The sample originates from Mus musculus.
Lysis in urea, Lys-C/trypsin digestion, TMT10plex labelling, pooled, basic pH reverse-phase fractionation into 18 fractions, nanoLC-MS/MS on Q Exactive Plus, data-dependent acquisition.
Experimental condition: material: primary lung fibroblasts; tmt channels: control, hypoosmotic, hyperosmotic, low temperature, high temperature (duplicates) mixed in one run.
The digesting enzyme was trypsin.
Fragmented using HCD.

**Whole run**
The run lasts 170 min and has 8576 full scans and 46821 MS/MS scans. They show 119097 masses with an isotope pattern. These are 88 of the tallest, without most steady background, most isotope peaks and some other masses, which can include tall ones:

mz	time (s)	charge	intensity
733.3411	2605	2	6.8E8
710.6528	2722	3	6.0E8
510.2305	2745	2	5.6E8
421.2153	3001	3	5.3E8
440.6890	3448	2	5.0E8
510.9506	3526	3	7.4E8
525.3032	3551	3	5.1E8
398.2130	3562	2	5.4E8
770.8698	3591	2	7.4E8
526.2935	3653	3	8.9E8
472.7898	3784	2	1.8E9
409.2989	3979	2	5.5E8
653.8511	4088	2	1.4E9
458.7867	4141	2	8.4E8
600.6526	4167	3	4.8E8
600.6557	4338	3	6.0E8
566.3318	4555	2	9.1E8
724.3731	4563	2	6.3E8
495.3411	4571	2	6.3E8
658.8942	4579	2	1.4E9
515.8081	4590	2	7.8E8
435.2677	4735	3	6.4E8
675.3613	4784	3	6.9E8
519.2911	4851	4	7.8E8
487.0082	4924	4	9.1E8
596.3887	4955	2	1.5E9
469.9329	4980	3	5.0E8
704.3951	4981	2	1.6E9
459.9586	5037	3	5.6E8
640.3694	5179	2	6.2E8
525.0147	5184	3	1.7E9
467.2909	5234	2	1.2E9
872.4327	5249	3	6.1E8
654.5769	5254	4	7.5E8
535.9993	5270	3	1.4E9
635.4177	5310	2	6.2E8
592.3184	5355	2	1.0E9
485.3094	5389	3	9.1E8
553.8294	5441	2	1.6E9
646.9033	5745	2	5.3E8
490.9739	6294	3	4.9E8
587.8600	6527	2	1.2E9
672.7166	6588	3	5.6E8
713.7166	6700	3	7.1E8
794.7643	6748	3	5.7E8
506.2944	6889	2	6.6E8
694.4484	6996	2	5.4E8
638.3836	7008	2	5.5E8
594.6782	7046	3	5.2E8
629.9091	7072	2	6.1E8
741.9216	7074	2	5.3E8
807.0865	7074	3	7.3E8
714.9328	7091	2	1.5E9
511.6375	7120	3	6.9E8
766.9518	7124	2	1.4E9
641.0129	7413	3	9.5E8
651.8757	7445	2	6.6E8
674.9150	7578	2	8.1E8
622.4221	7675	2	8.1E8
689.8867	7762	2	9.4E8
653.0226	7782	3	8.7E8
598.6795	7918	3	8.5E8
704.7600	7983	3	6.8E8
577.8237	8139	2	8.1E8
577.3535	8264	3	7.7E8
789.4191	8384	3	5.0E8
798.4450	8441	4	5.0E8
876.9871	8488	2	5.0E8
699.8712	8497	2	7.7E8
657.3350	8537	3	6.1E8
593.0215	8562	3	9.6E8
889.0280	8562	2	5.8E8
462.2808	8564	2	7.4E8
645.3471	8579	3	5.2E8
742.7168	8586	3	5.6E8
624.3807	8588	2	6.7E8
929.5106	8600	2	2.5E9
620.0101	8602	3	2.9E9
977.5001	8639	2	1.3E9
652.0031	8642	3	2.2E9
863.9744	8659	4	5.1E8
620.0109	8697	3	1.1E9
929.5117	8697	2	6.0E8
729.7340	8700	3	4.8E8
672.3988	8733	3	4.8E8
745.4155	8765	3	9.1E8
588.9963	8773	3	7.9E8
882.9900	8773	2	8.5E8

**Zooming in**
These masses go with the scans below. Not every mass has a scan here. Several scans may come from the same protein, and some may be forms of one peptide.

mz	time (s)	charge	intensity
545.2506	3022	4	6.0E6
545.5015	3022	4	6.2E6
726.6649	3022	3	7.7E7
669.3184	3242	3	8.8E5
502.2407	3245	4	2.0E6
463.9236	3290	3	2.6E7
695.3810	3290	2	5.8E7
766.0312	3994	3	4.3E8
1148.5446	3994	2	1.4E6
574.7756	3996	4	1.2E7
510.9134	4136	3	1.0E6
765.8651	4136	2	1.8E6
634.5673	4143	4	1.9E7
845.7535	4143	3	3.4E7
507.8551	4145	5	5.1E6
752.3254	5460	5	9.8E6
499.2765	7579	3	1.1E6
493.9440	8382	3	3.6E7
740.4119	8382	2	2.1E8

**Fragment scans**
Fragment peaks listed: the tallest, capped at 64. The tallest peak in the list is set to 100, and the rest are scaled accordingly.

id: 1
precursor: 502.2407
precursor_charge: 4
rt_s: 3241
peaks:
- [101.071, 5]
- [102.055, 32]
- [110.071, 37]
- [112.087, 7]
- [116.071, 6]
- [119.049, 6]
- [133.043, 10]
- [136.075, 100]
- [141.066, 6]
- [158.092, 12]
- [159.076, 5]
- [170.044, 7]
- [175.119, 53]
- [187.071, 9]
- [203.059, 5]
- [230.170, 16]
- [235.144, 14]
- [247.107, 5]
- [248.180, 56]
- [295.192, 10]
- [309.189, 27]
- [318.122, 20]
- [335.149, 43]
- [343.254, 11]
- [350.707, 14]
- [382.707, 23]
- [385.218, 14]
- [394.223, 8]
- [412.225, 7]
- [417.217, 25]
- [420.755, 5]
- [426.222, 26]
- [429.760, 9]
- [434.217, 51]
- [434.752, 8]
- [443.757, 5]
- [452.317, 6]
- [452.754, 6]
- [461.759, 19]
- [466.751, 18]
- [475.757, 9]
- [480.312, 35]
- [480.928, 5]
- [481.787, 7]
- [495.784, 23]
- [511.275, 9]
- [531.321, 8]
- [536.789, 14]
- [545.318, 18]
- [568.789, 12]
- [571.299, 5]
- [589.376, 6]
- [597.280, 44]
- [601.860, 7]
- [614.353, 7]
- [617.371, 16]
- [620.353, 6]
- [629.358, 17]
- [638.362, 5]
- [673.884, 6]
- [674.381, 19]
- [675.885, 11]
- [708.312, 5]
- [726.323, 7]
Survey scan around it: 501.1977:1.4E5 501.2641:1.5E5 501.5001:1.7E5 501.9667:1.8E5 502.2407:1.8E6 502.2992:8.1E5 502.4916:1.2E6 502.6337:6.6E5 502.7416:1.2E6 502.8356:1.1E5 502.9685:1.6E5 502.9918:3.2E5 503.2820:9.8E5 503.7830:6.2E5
Fragment annotation:
175.119: y1
335.149: y2
434.217: y3
597.280: y4
726.323: y5
343.254: b1
480.312: b2
617.371: b3
309.189: b3^2
382.707: b4^2
426.222: b5^2
475.757: b6^2
511.275: b7^2
568.789: b8^2
158.092: y1-NH3
318.122: y2-NH3
708.312: y5-H2O
417.217: b5-H2O^2
466.751: b6-H2O^2
452.317: a2
589.376: a3
159.076: int(AD-CO)
187.071: int(AD)
102.055: imm E
110.071: imm H
112.087: imm R-NH3
133.043: imm C(cam)
136.075: imm Y
230.170: cleaved tag
Possible peptides:
- (+229.16)-LHHM(+15.99)SVADSGEYVC(+57.02)R, probability 99%

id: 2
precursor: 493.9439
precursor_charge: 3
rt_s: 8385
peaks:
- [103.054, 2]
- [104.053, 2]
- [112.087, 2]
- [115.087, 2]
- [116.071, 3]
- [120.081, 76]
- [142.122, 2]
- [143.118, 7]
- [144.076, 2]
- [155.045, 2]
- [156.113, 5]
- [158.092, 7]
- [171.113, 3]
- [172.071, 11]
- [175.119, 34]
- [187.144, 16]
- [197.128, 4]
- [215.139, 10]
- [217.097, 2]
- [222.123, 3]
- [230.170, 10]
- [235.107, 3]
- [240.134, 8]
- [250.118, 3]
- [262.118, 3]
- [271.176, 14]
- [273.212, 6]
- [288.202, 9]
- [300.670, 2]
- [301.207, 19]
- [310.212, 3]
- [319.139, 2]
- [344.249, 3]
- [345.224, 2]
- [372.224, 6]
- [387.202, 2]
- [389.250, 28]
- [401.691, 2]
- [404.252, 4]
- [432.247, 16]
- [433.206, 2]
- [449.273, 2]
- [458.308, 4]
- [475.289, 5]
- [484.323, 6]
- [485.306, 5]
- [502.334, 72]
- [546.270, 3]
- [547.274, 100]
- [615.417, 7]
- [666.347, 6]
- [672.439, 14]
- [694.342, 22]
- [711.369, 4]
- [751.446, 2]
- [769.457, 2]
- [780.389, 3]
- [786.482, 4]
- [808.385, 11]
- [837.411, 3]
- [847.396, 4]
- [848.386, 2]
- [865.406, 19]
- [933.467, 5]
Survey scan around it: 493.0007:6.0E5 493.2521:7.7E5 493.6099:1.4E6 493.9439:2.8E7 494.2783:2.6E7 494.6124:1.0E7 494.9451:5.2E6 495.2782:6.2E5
Fragment annotation:
175.119: y1
288.202: y2
389.250: y3
502.334: y4
615.417: y5
672.439: y6
786.482: y7
301.207: b1
432.247: b2
547.274: b3
694.342: b4
808.385: b5
865.406: b6
158.092: y1-NH3
271.176: y2-NH3
372.224: y3-NH3
484.323: y4-H2O
485.306: y4-NH3
769.457: y7-NH3
847.396: b6-H2O
848.386: b6-NH3
273.212: a1
404.252: a2
666.347: a4
780.389: a5
837.411: a6
143.118: int(GI-CO)
144.076: int(NG-CO)
171.113: int(GI)
172.071: int(NG)
187.144: int(LT-CO)
197.128: int(LT-H2O)
215.139: int(LT)
262.118: int(FN)
319.139: int(FNG)
104.053: imm M
112.087: imm R-NH3
120.081: imm F
230.170: cleaved tag
Possible peptides:
- (+229.16)-AMDFNGILTIR, probability 99%

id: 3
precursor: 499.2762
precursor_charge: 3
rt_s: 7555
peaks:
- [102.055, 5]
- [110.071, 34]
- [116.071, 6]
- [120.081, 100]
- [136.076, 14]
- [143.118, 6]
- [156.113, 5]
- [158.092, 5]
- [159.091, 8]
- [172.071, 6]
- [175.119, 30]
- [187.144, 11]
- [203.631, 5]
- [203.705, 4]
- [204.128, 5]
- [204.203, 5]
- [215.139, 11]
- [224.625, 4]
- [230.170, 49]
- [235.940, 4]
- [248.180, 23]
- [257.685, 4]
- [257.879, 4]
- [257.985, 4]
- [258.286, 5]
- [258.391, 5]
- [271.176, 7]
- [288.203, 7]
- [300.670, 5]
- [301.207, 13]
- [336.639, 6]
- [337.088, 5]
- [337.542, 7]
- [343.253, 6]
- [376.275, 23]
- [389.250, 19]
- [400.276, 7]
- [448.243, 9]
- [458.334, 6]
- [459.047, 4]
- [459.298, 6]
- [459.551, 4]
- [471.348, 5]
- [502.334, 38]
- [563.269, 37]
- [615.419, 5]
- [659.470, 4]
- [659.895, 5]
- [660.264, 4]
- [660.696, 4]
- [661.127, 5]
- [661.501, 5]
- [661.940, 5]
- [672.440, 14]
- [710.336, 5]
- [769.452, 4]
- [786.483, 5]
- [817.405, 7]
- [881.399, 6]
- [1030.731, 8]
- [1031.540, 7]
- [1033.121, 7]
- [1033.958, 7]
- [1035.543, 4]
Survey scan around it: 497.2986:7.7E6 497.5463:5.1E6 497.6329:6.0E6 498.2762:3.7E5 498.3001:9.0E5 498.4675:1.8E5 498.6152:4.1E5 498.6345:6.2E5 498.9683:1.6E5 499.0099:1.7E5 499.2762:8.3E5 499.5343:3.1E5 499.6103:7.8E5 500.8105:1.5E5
Against scan 2, the neutral mass is about 16.00 Da heavier. The peaks in common include scan 2's b1, y1, y2, y3, y4, y5, y6 and y7. Shifted by that mass: scan 2's b2 to 448.243, b3 to 563.269, b4 to 710.336, b6 to 881.399.
Fragment annotation:
175.119: y1
288.203: y2
389.250: y3
502.334: y4
615.419: y5
672.440: y6
786.483: y7
301.207: b1
448.243: b2
563.269: b3
710.336: b4
881.399: b6
158.092: y1-NH3
271.176: y2-NH3
769.452: y7-NH3
817.405: b6-CH4SO
172.071: int(NG)
187.144: int(LT-CO)
215.139: int(LT)
120.081: imm F
230.170: cleaved tag
Possible peptides:
- (+229.16)-AM(+15.99)DFNGILTIR, probability 99%

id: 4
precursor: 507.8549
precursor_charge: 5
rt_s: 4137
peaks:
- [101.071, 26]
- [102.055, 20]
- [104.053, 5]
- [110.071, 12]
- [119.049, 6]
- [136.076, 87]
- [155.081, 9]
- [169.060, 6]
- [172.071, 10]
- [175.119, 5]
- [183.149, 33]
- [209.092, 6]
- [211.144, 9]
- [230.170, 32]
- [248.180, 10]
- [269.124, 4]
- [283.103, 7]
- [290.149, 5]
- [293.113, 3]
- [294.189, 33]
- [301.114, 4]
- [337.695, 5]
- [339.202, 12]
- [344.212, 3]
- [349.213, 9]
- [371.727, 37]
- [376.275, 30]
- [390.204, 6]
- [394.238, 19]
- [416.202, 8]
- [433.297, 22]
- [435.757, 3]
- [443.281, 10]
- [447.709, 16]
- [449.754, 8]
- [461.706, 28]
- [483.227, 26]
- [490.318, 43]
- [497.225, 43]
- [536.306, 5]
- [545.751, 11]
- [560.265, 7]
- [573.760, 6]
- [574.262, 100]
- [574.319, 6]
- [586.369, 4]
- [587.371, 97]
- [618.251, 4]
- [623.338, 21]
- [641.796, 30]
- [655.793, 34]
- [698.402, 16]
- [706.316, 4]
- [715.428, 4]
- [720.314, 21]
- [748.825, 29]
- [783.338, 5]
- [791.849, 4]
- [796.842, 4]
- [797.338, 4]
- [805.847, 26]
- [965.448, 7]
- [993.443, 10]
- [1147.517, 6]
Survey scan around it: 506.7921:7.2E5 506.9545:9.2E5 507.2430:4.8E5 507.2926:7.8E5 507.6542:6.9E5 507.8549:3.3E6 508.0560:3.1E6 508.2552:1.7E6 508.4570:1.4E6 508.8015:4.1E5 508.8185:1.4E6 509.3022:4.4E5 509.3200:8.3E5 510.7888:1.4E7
Fragment annotation:
376.275: y1
433.297: y2
490.318: y3
587.371: y4
294.189: y4^2
715.428: y5
461.706: b5^2
993.443: b6
497.225: b6^2
545.751: b7^2
1147.517: b8
574.262: b8^2
655.793: b9^2
720.314: b10^2
748.825: b11^2
805.847: b12^2
698.402: y5-NH3
796.842: b12-H2O^2
797.338: b12-NH3^2
965.448: a6
155.081: int(PG)
172.071: int(GN)
183.149: int(PI-CO)
211.144: int(PI)
269.124: int(GNP)
283.103: int(EGN-H2O)
293.113: int(YE)
301.114: int(EGN)
339.202: int(PIQ)
618.251: int(PGYEGN)
101.071: imm Q
102.055: imm E
136.076: imm Y
230.170: cleaved tag
Possible peptides:
- (+229.16)-RC(+57.02)ESC(+57.02)APGYEGNPIQPGGK(+229.16), probability 99%

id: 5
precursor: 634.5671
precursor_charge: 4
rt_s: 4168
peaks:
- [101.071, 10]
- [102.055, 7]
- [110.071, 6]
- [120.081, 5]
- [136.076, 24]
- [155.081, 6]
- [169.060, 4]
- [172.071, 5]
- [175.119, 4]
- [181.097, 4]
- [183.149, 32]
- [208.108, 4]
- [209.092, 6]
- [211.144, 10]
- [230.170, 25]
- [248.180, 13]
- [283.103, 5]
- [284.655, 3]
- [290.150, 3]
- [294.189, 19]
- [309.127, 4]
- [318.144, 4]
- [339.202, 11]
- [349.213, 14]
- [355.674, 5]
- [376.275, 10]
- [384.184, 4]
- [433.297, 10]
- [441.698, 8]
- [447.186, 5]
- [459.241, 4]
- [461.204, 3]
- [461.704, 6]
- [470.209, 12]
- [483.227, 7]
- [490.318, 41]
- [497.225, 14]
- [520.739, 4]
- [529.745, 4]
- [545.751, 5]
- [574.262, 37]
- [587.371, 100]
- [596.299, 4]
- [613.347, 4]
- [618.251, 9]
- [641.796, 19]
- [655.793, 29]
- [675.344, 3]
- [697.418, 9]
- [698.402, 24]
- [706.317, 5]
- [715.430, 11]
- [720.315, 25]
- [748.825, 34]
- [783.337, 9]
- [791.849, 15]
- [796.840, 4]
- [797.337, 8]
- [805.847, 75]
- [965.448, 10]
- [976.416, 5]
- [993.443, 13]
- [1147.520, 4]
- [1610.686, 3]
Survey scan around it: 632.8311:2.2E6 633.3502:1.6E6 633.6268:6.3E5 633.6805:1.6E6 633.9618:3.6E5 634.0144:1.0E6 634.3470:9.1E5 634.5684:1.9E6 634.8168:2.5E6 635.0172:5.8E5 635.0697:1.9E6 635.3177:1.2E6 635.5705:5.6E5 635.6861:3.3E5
Same neutral mass as scan 4, in a different charge state. Recurring here: that scan's b11^2, b12^2, y1, y2, y3, y4, y4^2 and y5.
Fragment annotation:
376.275: y1
433.297: y2
490.318: y3
587.371: y4
294.189: y4^2
715.430: y5
675.344: b3
461.704: b5^2
993.443: b6
497.225: b6^2
545.751: b7^2
1147.520: b8
574.262: b8^2
655.793: b9^2
720.315: b10^2
748.825: b11^2
1610.686: b12
805.847: b12^2
698.402: y5-NH3
976.416: b6-NH3
796.840: b12-H2O^2
797.337: b12-NH3^2
965.448: a6
155.081: int(PG)
172.071: int(GN)
183.149: int(PI-CO)
211.144: int(PI)
318.144: int(PGY)
339.202: int(PIQ)
447.186: int(PGYE)
618.251: int(PGYEGN)
101.071: imm Q
102.055: imm E
136.076: imm Y
230.170: cleaved tag
Possible peptides:
- (+229.16)-RC(+57.02)ESC(+57.02)APGYEGNPIQPGGK(+229.16), probability 99%

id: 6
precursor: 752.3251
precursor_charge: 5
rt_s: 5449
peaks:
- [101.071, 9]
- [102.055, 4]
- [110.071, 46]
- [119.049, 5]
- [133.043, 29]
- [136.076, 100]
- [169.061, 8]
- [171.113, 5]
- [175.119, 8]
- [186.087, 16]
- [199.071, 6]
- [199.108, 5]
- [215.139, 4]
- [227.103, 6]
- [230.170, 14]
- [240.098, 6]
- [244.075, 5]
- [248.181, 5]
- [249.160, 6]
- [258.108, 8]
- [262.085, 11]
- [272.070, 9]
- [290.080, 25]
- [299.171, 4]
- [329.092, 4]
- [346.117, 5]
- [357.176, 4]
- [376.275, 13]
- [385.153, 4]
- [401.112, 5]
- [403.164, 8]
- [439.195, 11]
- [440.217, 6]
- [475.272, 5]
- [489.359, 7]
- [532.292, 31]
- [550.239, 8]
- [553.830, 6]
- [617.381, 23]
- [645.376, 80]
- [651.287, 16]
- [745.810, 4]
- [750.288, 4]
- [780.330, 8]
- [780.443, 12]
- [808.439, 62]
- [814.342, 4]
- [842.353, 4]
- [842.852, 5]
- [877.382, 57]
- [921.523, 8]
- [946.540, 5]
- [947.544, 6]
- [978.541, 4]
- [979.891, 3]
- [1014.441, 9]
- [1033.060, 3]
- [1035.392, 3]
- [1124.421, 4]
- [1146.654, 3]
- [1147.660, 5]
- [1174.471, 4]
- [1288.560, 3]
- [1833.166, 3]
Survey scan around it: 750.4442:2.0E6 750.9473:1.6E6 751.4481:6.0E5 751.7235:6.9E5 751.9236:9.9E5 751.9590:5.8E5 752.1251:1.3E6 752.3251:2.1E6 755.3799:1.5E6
Fragment annotation:
175.119: y1
550.239: y5
651.287: y6
780.330: y7
877.382: y8
439.195: y8^2
1014.441: y9
1174.471: y10
842.353: y15^2
1124.421: y19^2
475.272: b3
532.292: b4
645.376: b5
808.439: b6
921.523: b7
978.541: b8
1035.392: y18-H2O^2
617.381: a5
780.443: a6
171.113: int(GL)
186.087: int(GQ)
199.108: int(PE-CO)
227.103: int(PE)
262.085: int(C(+57.02)E-CO)
272.070: int(C(+57.02)E-H2O)
290.080: int(C(+57.02)E)
299.171: int(LGQ)
346.117: int(GQC(+57.02))
385.153: int(C(+57.02)EL-H2O)
403.164: int(C(+57.02)EL)
101.071: imm Q
102.055: imm E
110.071: imm H
133.043: imm C(cam)
136.076: imm Y
230.170: cleaved tag
842.852: y15^2 isotope
Possible peptides:
- (+229.16)-TGSGLYLGQC(+57.02)ELC(+57.02)EC(+57.02)N(+0.98)GHSDLC(+57.02)HPETGAC(+57.02)SR at M+2, probability 80%
- (+229.16)-TGSGLYLGQC(+57.02)ELC(+57.02)EC(+57.02)NGHSDLC(+57.02)HPETGAC(+57.02)SR at M+3, probability 5%
The 1 Da shift has two readings: isotope or deamidation.

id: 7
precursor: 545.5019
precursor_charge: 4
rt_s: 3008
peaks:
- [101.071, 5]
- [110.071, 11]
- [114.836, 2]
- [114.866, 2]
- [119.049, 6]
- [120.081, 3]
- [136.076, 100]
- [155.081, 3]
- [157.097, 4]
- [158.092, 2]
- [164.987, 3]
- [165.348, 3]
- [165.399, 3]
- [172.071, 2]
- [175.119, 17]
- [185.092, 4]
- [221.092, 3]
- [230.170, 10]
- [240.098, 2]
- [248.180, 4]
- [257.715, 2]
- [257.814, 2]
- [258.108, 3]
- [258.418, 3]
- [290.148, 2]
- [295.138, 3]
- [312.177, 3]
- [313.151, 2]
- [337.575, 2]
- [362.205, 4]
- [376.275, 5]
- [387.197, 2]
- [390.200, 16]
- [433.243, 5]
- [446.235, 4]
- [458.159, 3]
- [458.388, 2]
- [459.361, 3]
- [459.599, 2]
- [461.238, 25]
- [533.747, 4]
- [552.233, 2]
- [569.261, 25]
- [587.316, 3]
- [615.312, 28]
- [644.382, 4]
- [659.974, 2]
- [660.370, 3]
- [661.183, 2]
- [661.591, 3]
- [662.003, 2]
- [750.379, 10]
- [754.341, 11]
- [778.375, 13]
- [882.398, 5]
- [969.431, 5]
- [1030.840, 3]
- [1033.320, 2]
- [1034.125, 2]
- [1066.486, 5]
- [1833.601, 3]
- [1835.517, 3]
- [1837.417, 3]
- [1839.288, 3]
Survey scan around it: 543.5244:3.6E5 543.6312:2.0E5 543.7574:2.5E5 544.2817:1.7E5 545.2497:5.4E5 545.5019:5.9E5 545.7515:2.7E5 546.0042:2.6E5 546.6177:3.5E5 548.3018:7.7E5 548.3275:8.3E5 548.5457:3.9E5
Fragment annotation:
175.119: y1
312.177: y2
569.261: y4
754.341: y6
882.398: y7
969.431: y8
1066.486: y9
533.747: y9^2
390.200: b1
461.238: b2
615.312: b4
778.375: b5
158.092: y1-NH3
552.233: y4-NH3
362.205: a1
433.243: a2
587.316: a4
750.379: a5
155.081: int(PG)
157.097: int(PS-CO)
172.071: int(GN)
185.092: int(PS)
221.092: int(GY)
295.138: int(PSQ-H2O)
313.151: int(PSQ)
101.071: imm Q
110.071: imm H
136.076: imm Y
230.170: cleaved tag
Possible peptides:
- (+229.16)-C(+57.02)APGYYGNPSQGQPC(+57.02)HR at M+1, probability 99%

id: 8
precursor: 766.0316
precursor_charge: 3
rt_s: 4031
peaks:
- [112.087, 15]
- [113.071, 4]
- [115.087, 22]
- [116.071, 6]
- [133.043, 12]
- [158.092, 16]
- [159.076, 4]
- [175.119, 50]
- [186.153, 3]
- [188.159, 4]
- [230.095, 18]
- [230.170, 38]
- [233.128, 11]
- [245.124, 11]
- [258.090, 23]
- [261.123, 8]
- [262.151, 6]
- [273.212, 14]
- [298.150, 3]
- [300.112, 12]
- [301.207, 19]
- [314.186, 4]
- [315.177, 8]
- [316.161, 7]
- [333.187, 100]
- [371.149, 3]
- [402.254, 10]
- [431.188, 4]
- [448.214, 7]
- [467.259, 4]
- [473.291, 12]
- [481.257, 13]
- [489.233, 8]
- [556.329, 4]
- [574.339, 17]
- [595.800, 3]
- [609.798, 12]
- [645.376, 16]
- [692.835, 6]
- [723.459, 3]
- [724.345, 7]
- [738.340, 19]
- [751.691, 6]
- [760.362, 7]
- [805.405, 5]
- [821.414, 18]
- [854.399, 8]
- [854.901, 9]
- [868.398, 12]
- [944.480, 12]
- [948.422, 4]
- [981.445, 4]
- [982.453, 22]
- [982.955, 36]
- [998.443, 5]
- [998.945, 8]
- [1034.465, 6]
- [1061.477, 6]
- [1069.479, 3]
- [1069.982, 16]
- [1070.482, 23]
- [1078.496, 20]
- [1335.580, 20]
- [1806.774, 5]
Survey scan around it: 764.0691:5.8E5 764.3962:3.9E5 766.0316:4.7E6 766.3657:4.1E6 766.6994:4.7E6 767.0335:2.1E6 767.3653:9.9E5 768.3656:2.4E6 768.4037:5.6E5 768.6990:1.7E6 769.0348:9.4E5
Fragment annotation:
175.119: y1
262.151: y2
333.187: y3
448.214: y4
821.414: y7
981.445: y8
1078.496: y9
1335.580: y11
998.443: y17^2
301.207: b1
402.254: b2
473.291: b3
574.339: b4
645.376: b5
805.405: b6
481.257: b7^2
609.798: b9^2
738.340: b11^2
868.398: b13^2
982.453: b15^2
158.092: y1-NH3
245.124: y2-NH3
315.177: y3-H2O
316.161: y3-NH3
431.188: y4-NH3
1806.774: y15-NH3
556.329: b4-H2O
944.480: b7-NH3
273.212: a1
760.362: precursor-NH3^3
159.076: int(AS)
230.095: int(PC(+57.02)-CO)
233.128: int(PY-CO)
258.090: int(PC(+57.02))
261.123: int(PY)
489.233: int(PYID)
112.087: imm R-NH3
133.043: imm C(cam)
230.170: cleaved tag
982.955: b15^2 isotope
998.945: y17^2 isotope
Possible peptides:
- (+229.16)-ATATAC(+57.02)RPC(+57.02)PC(+57.02)PYIDASR, probability 99%

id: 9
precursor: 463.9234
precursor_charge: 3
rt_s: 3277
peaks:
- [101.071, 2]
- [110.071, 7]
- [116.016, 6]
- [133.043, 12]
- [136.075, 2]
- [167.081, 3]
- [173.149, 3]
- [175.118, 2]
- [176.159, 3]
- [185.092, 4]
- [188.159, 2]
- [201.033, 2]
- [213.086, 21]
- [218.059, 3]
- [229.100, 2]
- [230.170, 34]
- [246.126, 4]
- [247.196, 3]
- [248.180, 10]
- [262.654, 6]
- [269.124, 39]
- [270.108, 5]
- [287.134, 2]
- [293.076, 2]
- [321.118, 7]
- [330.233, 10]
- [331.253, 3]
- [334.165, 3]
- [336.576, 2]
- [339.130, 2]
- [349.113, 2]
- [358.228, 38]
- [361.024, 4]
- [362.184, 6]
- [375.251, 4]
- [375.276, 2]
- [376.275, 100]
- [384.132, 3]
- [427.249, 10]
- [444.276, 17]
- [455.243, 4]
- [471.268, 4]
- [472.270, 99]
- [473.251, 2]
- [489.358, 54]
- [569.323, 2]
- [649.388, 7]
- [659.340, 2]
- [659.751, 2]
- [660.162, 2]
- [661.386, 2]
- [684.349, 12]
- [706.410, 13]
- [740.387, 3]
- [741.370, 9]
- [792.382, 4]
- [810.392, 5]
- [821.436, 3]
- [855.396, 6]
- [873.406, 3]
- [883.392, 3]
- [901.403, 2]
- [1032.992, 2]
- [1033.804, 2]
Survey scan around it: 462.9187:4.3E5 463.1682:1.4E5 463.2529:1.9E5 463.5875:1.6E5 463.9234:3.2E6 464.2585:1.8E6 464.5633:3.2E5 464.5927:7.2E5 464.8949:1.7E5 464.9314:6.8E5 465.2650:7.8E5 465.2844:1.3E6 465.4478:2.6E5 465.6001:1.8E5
Fragment annotation:
376.275: y1
489.358: y2
649.388: y3
706.410: y4
821.436: y5
358.228: b1
472.270: b2
569.323: b3
684.349: b4
741.370: b5
901.403: b6
455.243: b2-NH3
883.392: b6-H2O
330.233: a1
444.276: a2
873.406: a6
185.092: int(PD-CO)
213.086: int(PD)
218.059: int(GC(+57.02))
270.108: int(PDG)
101.071: imm Q
133.043: imm C(cam)
230.170: cleaved tag
Possible peptides:
- (+229.16)-QNPDGC(+57.02)LK(+229.16), probability 99%

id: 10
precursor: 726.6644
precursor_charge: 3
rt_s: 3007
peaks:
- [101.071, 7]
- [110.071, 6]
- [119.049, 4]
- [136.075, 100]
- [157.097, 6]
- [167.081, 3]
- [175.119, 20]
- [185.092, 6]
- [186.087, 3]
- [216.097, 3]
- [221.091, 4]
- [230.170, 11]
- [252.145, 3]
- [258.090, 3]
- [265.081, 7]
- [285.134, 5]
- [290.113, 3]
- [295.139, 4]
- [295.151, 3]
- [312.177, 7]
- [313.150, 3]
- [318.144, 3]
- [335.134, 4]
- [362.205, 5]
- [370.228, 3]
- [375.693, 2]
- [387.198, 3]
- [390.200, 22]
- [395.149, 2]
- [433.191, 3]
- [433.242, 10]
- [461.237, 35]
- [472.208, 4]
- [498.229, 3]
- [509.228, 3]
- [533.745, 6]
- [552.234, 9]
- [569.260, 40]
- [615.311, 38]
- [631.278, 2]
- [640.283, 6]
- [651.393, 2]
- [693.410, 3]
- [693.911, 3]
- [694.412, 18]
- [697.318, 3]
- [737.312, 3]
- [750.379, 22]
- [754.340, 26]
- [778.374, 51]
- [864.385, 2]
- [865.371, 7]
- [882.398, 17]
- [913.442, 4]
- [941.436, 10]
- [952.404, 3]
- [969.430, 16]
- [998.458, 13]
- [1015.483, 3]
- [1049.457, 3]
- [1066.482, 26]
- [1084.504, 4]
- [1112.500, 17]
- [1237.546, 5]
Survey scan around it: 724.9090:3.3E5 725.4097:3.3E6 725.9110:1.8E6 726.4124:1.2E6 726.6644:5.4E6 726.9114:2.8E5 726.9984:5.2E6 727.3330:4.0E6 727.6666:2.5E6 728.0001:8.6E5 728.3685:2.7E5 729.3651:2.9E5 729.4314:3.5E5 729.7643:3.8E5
Fragment annotation:
175.119: y1
312.177: y2
472.208: y3
569.260: y4
285.134: y4^2
697.318: y5
754.340: y6
882.398: y7
969.430: y8
1066.482: y9
533.745: y9^2
1237.546: y11
390.200: b1
461.237: b2
615.311: b4
778.374: b5
941.436: b6
998.458: b7
1112.500: b8
295.151: y2-NH3
552.234: y4-NH3
737.312: y6-NH3
865.371: y7-NH3
433.191: y7-NH3^2
952.404: y8-NH3
1049.457: y9-NH3
362.205: a1
433.242: a2
750.379: a5
913.442: a6
1084.504: a8
157.097: int(PS-CO)
167.081: int(PS-H2O)
185.092: int(PS)
186.087: int(QG)
216.097: int(SQ)
221.091: int(GY)
258.090: int(PC(+57.02))
295.139: int(PSQ-H2O)
313.150: int(PSQ)
318.144: int(PGY)
335.134: int(YGN)
395.149: int(PC(+57.02)H)
498.229: int(PSQGQ)
101.071: imm Q
110.071: imm H
136.075: imm Y
230.170: cleaved tag
Possible peptides:
- (+229.16)-C(+57.02)APGYYGNPSQGQPC(+57.02)HR, probability 99%

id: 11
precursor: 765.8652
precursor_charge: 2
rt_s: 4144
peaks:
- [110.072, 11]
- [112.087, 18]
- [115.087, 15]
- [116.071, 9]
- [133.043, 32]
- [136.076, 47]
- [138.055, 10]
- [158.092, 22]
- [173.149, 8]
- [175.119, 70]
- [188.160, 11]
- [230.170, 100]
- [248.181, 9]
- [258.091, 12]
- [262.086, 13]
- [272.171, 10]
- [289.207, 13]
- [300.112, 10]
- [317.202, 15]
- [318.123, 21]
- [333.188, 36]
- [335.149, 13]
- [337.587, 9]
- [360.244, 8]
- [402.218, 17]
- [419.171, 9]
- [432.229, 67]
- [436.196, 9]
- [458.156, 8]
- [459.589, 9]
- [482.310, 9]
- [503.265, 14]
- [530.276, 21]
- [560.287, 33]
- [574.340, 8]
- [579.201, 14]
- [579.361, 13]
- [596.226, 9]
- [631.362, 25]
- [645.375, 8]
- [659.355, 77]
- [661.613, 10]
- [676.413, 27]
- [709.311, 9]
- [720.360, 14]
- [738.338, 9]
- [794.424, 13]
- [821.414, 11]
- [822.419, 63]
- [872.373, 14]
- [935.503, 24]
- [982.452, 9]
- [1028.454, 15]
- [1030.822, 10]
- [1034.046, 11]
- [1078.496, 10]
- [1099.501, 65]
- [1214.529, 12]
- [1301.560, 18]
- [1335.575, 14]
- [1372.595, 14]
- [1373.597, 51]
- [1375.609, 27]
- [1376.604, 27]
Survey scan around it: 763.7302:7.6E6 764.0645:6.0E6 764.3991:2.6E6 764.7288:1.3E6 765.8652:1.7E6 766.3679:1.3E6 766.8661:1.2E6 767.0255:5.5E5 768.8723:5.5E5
Fragment annotation:
175.119: y1
335.149: y2
436.196: y3
596.226: y4
709.311: y5
872.373: y6
1028.454: y8
1099.501: y9
1214.529: y10
317.202: b1
432.229: b2
503.265: b3
560.287: b4
659.355: b5
822.419: b6
935.503: b7
158.092: y1-NH3
318.123: y2-NH3
419.171: y3-NH3
579.201: y4-NH3
289.207: a1
631.362: a5
794.424: a6
262.086: int(C(+57.02)T)
112.087: imm R-NH3
133.043: imm C(cam)
136.076: imm Y
230.170: cleaved tag
Possible peptides:
- (+229.16)-SDAGVYIC(+57.02)TC(+57.02)R, probability 99%

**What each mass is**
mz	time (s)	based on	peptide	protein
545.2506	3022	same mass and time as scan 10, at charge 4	(+229.16)-C(+57.02)APGYYGNPSQGQPC(+57.02)HR	Hspg2
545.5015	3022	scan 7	(+229.16)-C(+57.02)APGYYGNPSQGQPC(+57.02)HR at M+1	Hspg2
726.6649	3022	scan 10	(+229.16)-C(+57.02)APGYYGNPSQGQPC(+57.02)HR	Hspg2
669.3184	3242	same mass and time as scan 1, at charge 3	(+229.16)-LHHM(+15.99)SVADSGEYVC(+57.02)R	Hspg2
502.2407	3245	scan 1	(+229.16)-LHHM(+15.99)SVADSGEYVC(+57.02)R	Hspg2
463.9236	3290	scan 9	(+229.16)-QNPDGC(+57.02)LK(+229.16)	Hspg2
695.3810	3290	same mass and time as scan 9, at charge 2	(+229.16)-QNPDGC(+57.02)LK(+229.16)	Hspg2
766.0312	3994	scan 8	(+229.16)-ATATAC(+57.02)RPC(+57.02)PC(+57.02)PYIDASR	Hspg2
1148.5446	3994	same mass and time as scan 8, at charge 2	(+229.16)-ATATAC(+57.02)RPC(+57.02)PC(+57.02)PYIDASR	Hspg2
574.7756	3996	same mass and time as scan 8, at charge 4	(+229.16)-ATATAC(+57.02)RPC(+57.02)PC(+57.02)PYIDASR	Hspg2
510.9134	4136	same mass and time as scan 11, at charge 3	(+229.16)-SDAGVYIC(+57.02)TC(+57.02)R	Hspg2
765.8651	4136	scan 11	(+229.16)-SDAGVYIC(+57.02)TC(+57.02)R	Hspg2
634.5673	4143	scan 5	(+229.16)-RC(+57.02)ESC(+57.02)APGYEGNPIQPGGK(+229.16)	Hspg2
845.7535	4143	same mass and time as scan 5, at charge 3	(+229.16)-RC(+57.02)ESC(+57.02)APGYEGNPIQPGGK(+229.16)	Hspg2
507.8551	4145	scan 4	(+229.16)-RC(+57.02)ESC(+57.02)APGYEGNPIQPGGK(+229.16)	Hspg2
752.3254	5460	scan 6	(+229.16)-TGSGLYLGQC(+57.02)ELC(+57.02)EC(+57.02)N(+0.98)GHSDLC(+57.02)HPETGAC(+57.02)SR at M+2 (uncertain)	Hspg2
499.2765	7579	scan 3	(+229.16)-AM(+15.99)DFNGILTIR	Hspg2
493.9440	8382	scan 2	(+229.16)-AMDFNGILTIR	Hspg2
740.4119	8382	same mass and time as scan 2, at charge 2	(+229.16)-AMDFNGILTIR	Hspg2

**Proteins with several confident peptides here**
- Scans 1, 2, 3, 4, 5, 6, 7, 8, 9, 10 and 11: 8 peptides of Basement membrane-specific heparan sulfate proteoglycan core protein (Hspg2, Q05793). These scans cover residues 806-823, 850-868, 916-923, 1249-1265, 1551-1581, 1738-1748, 1817-1827 and 2008-2022 of its 3707 residues.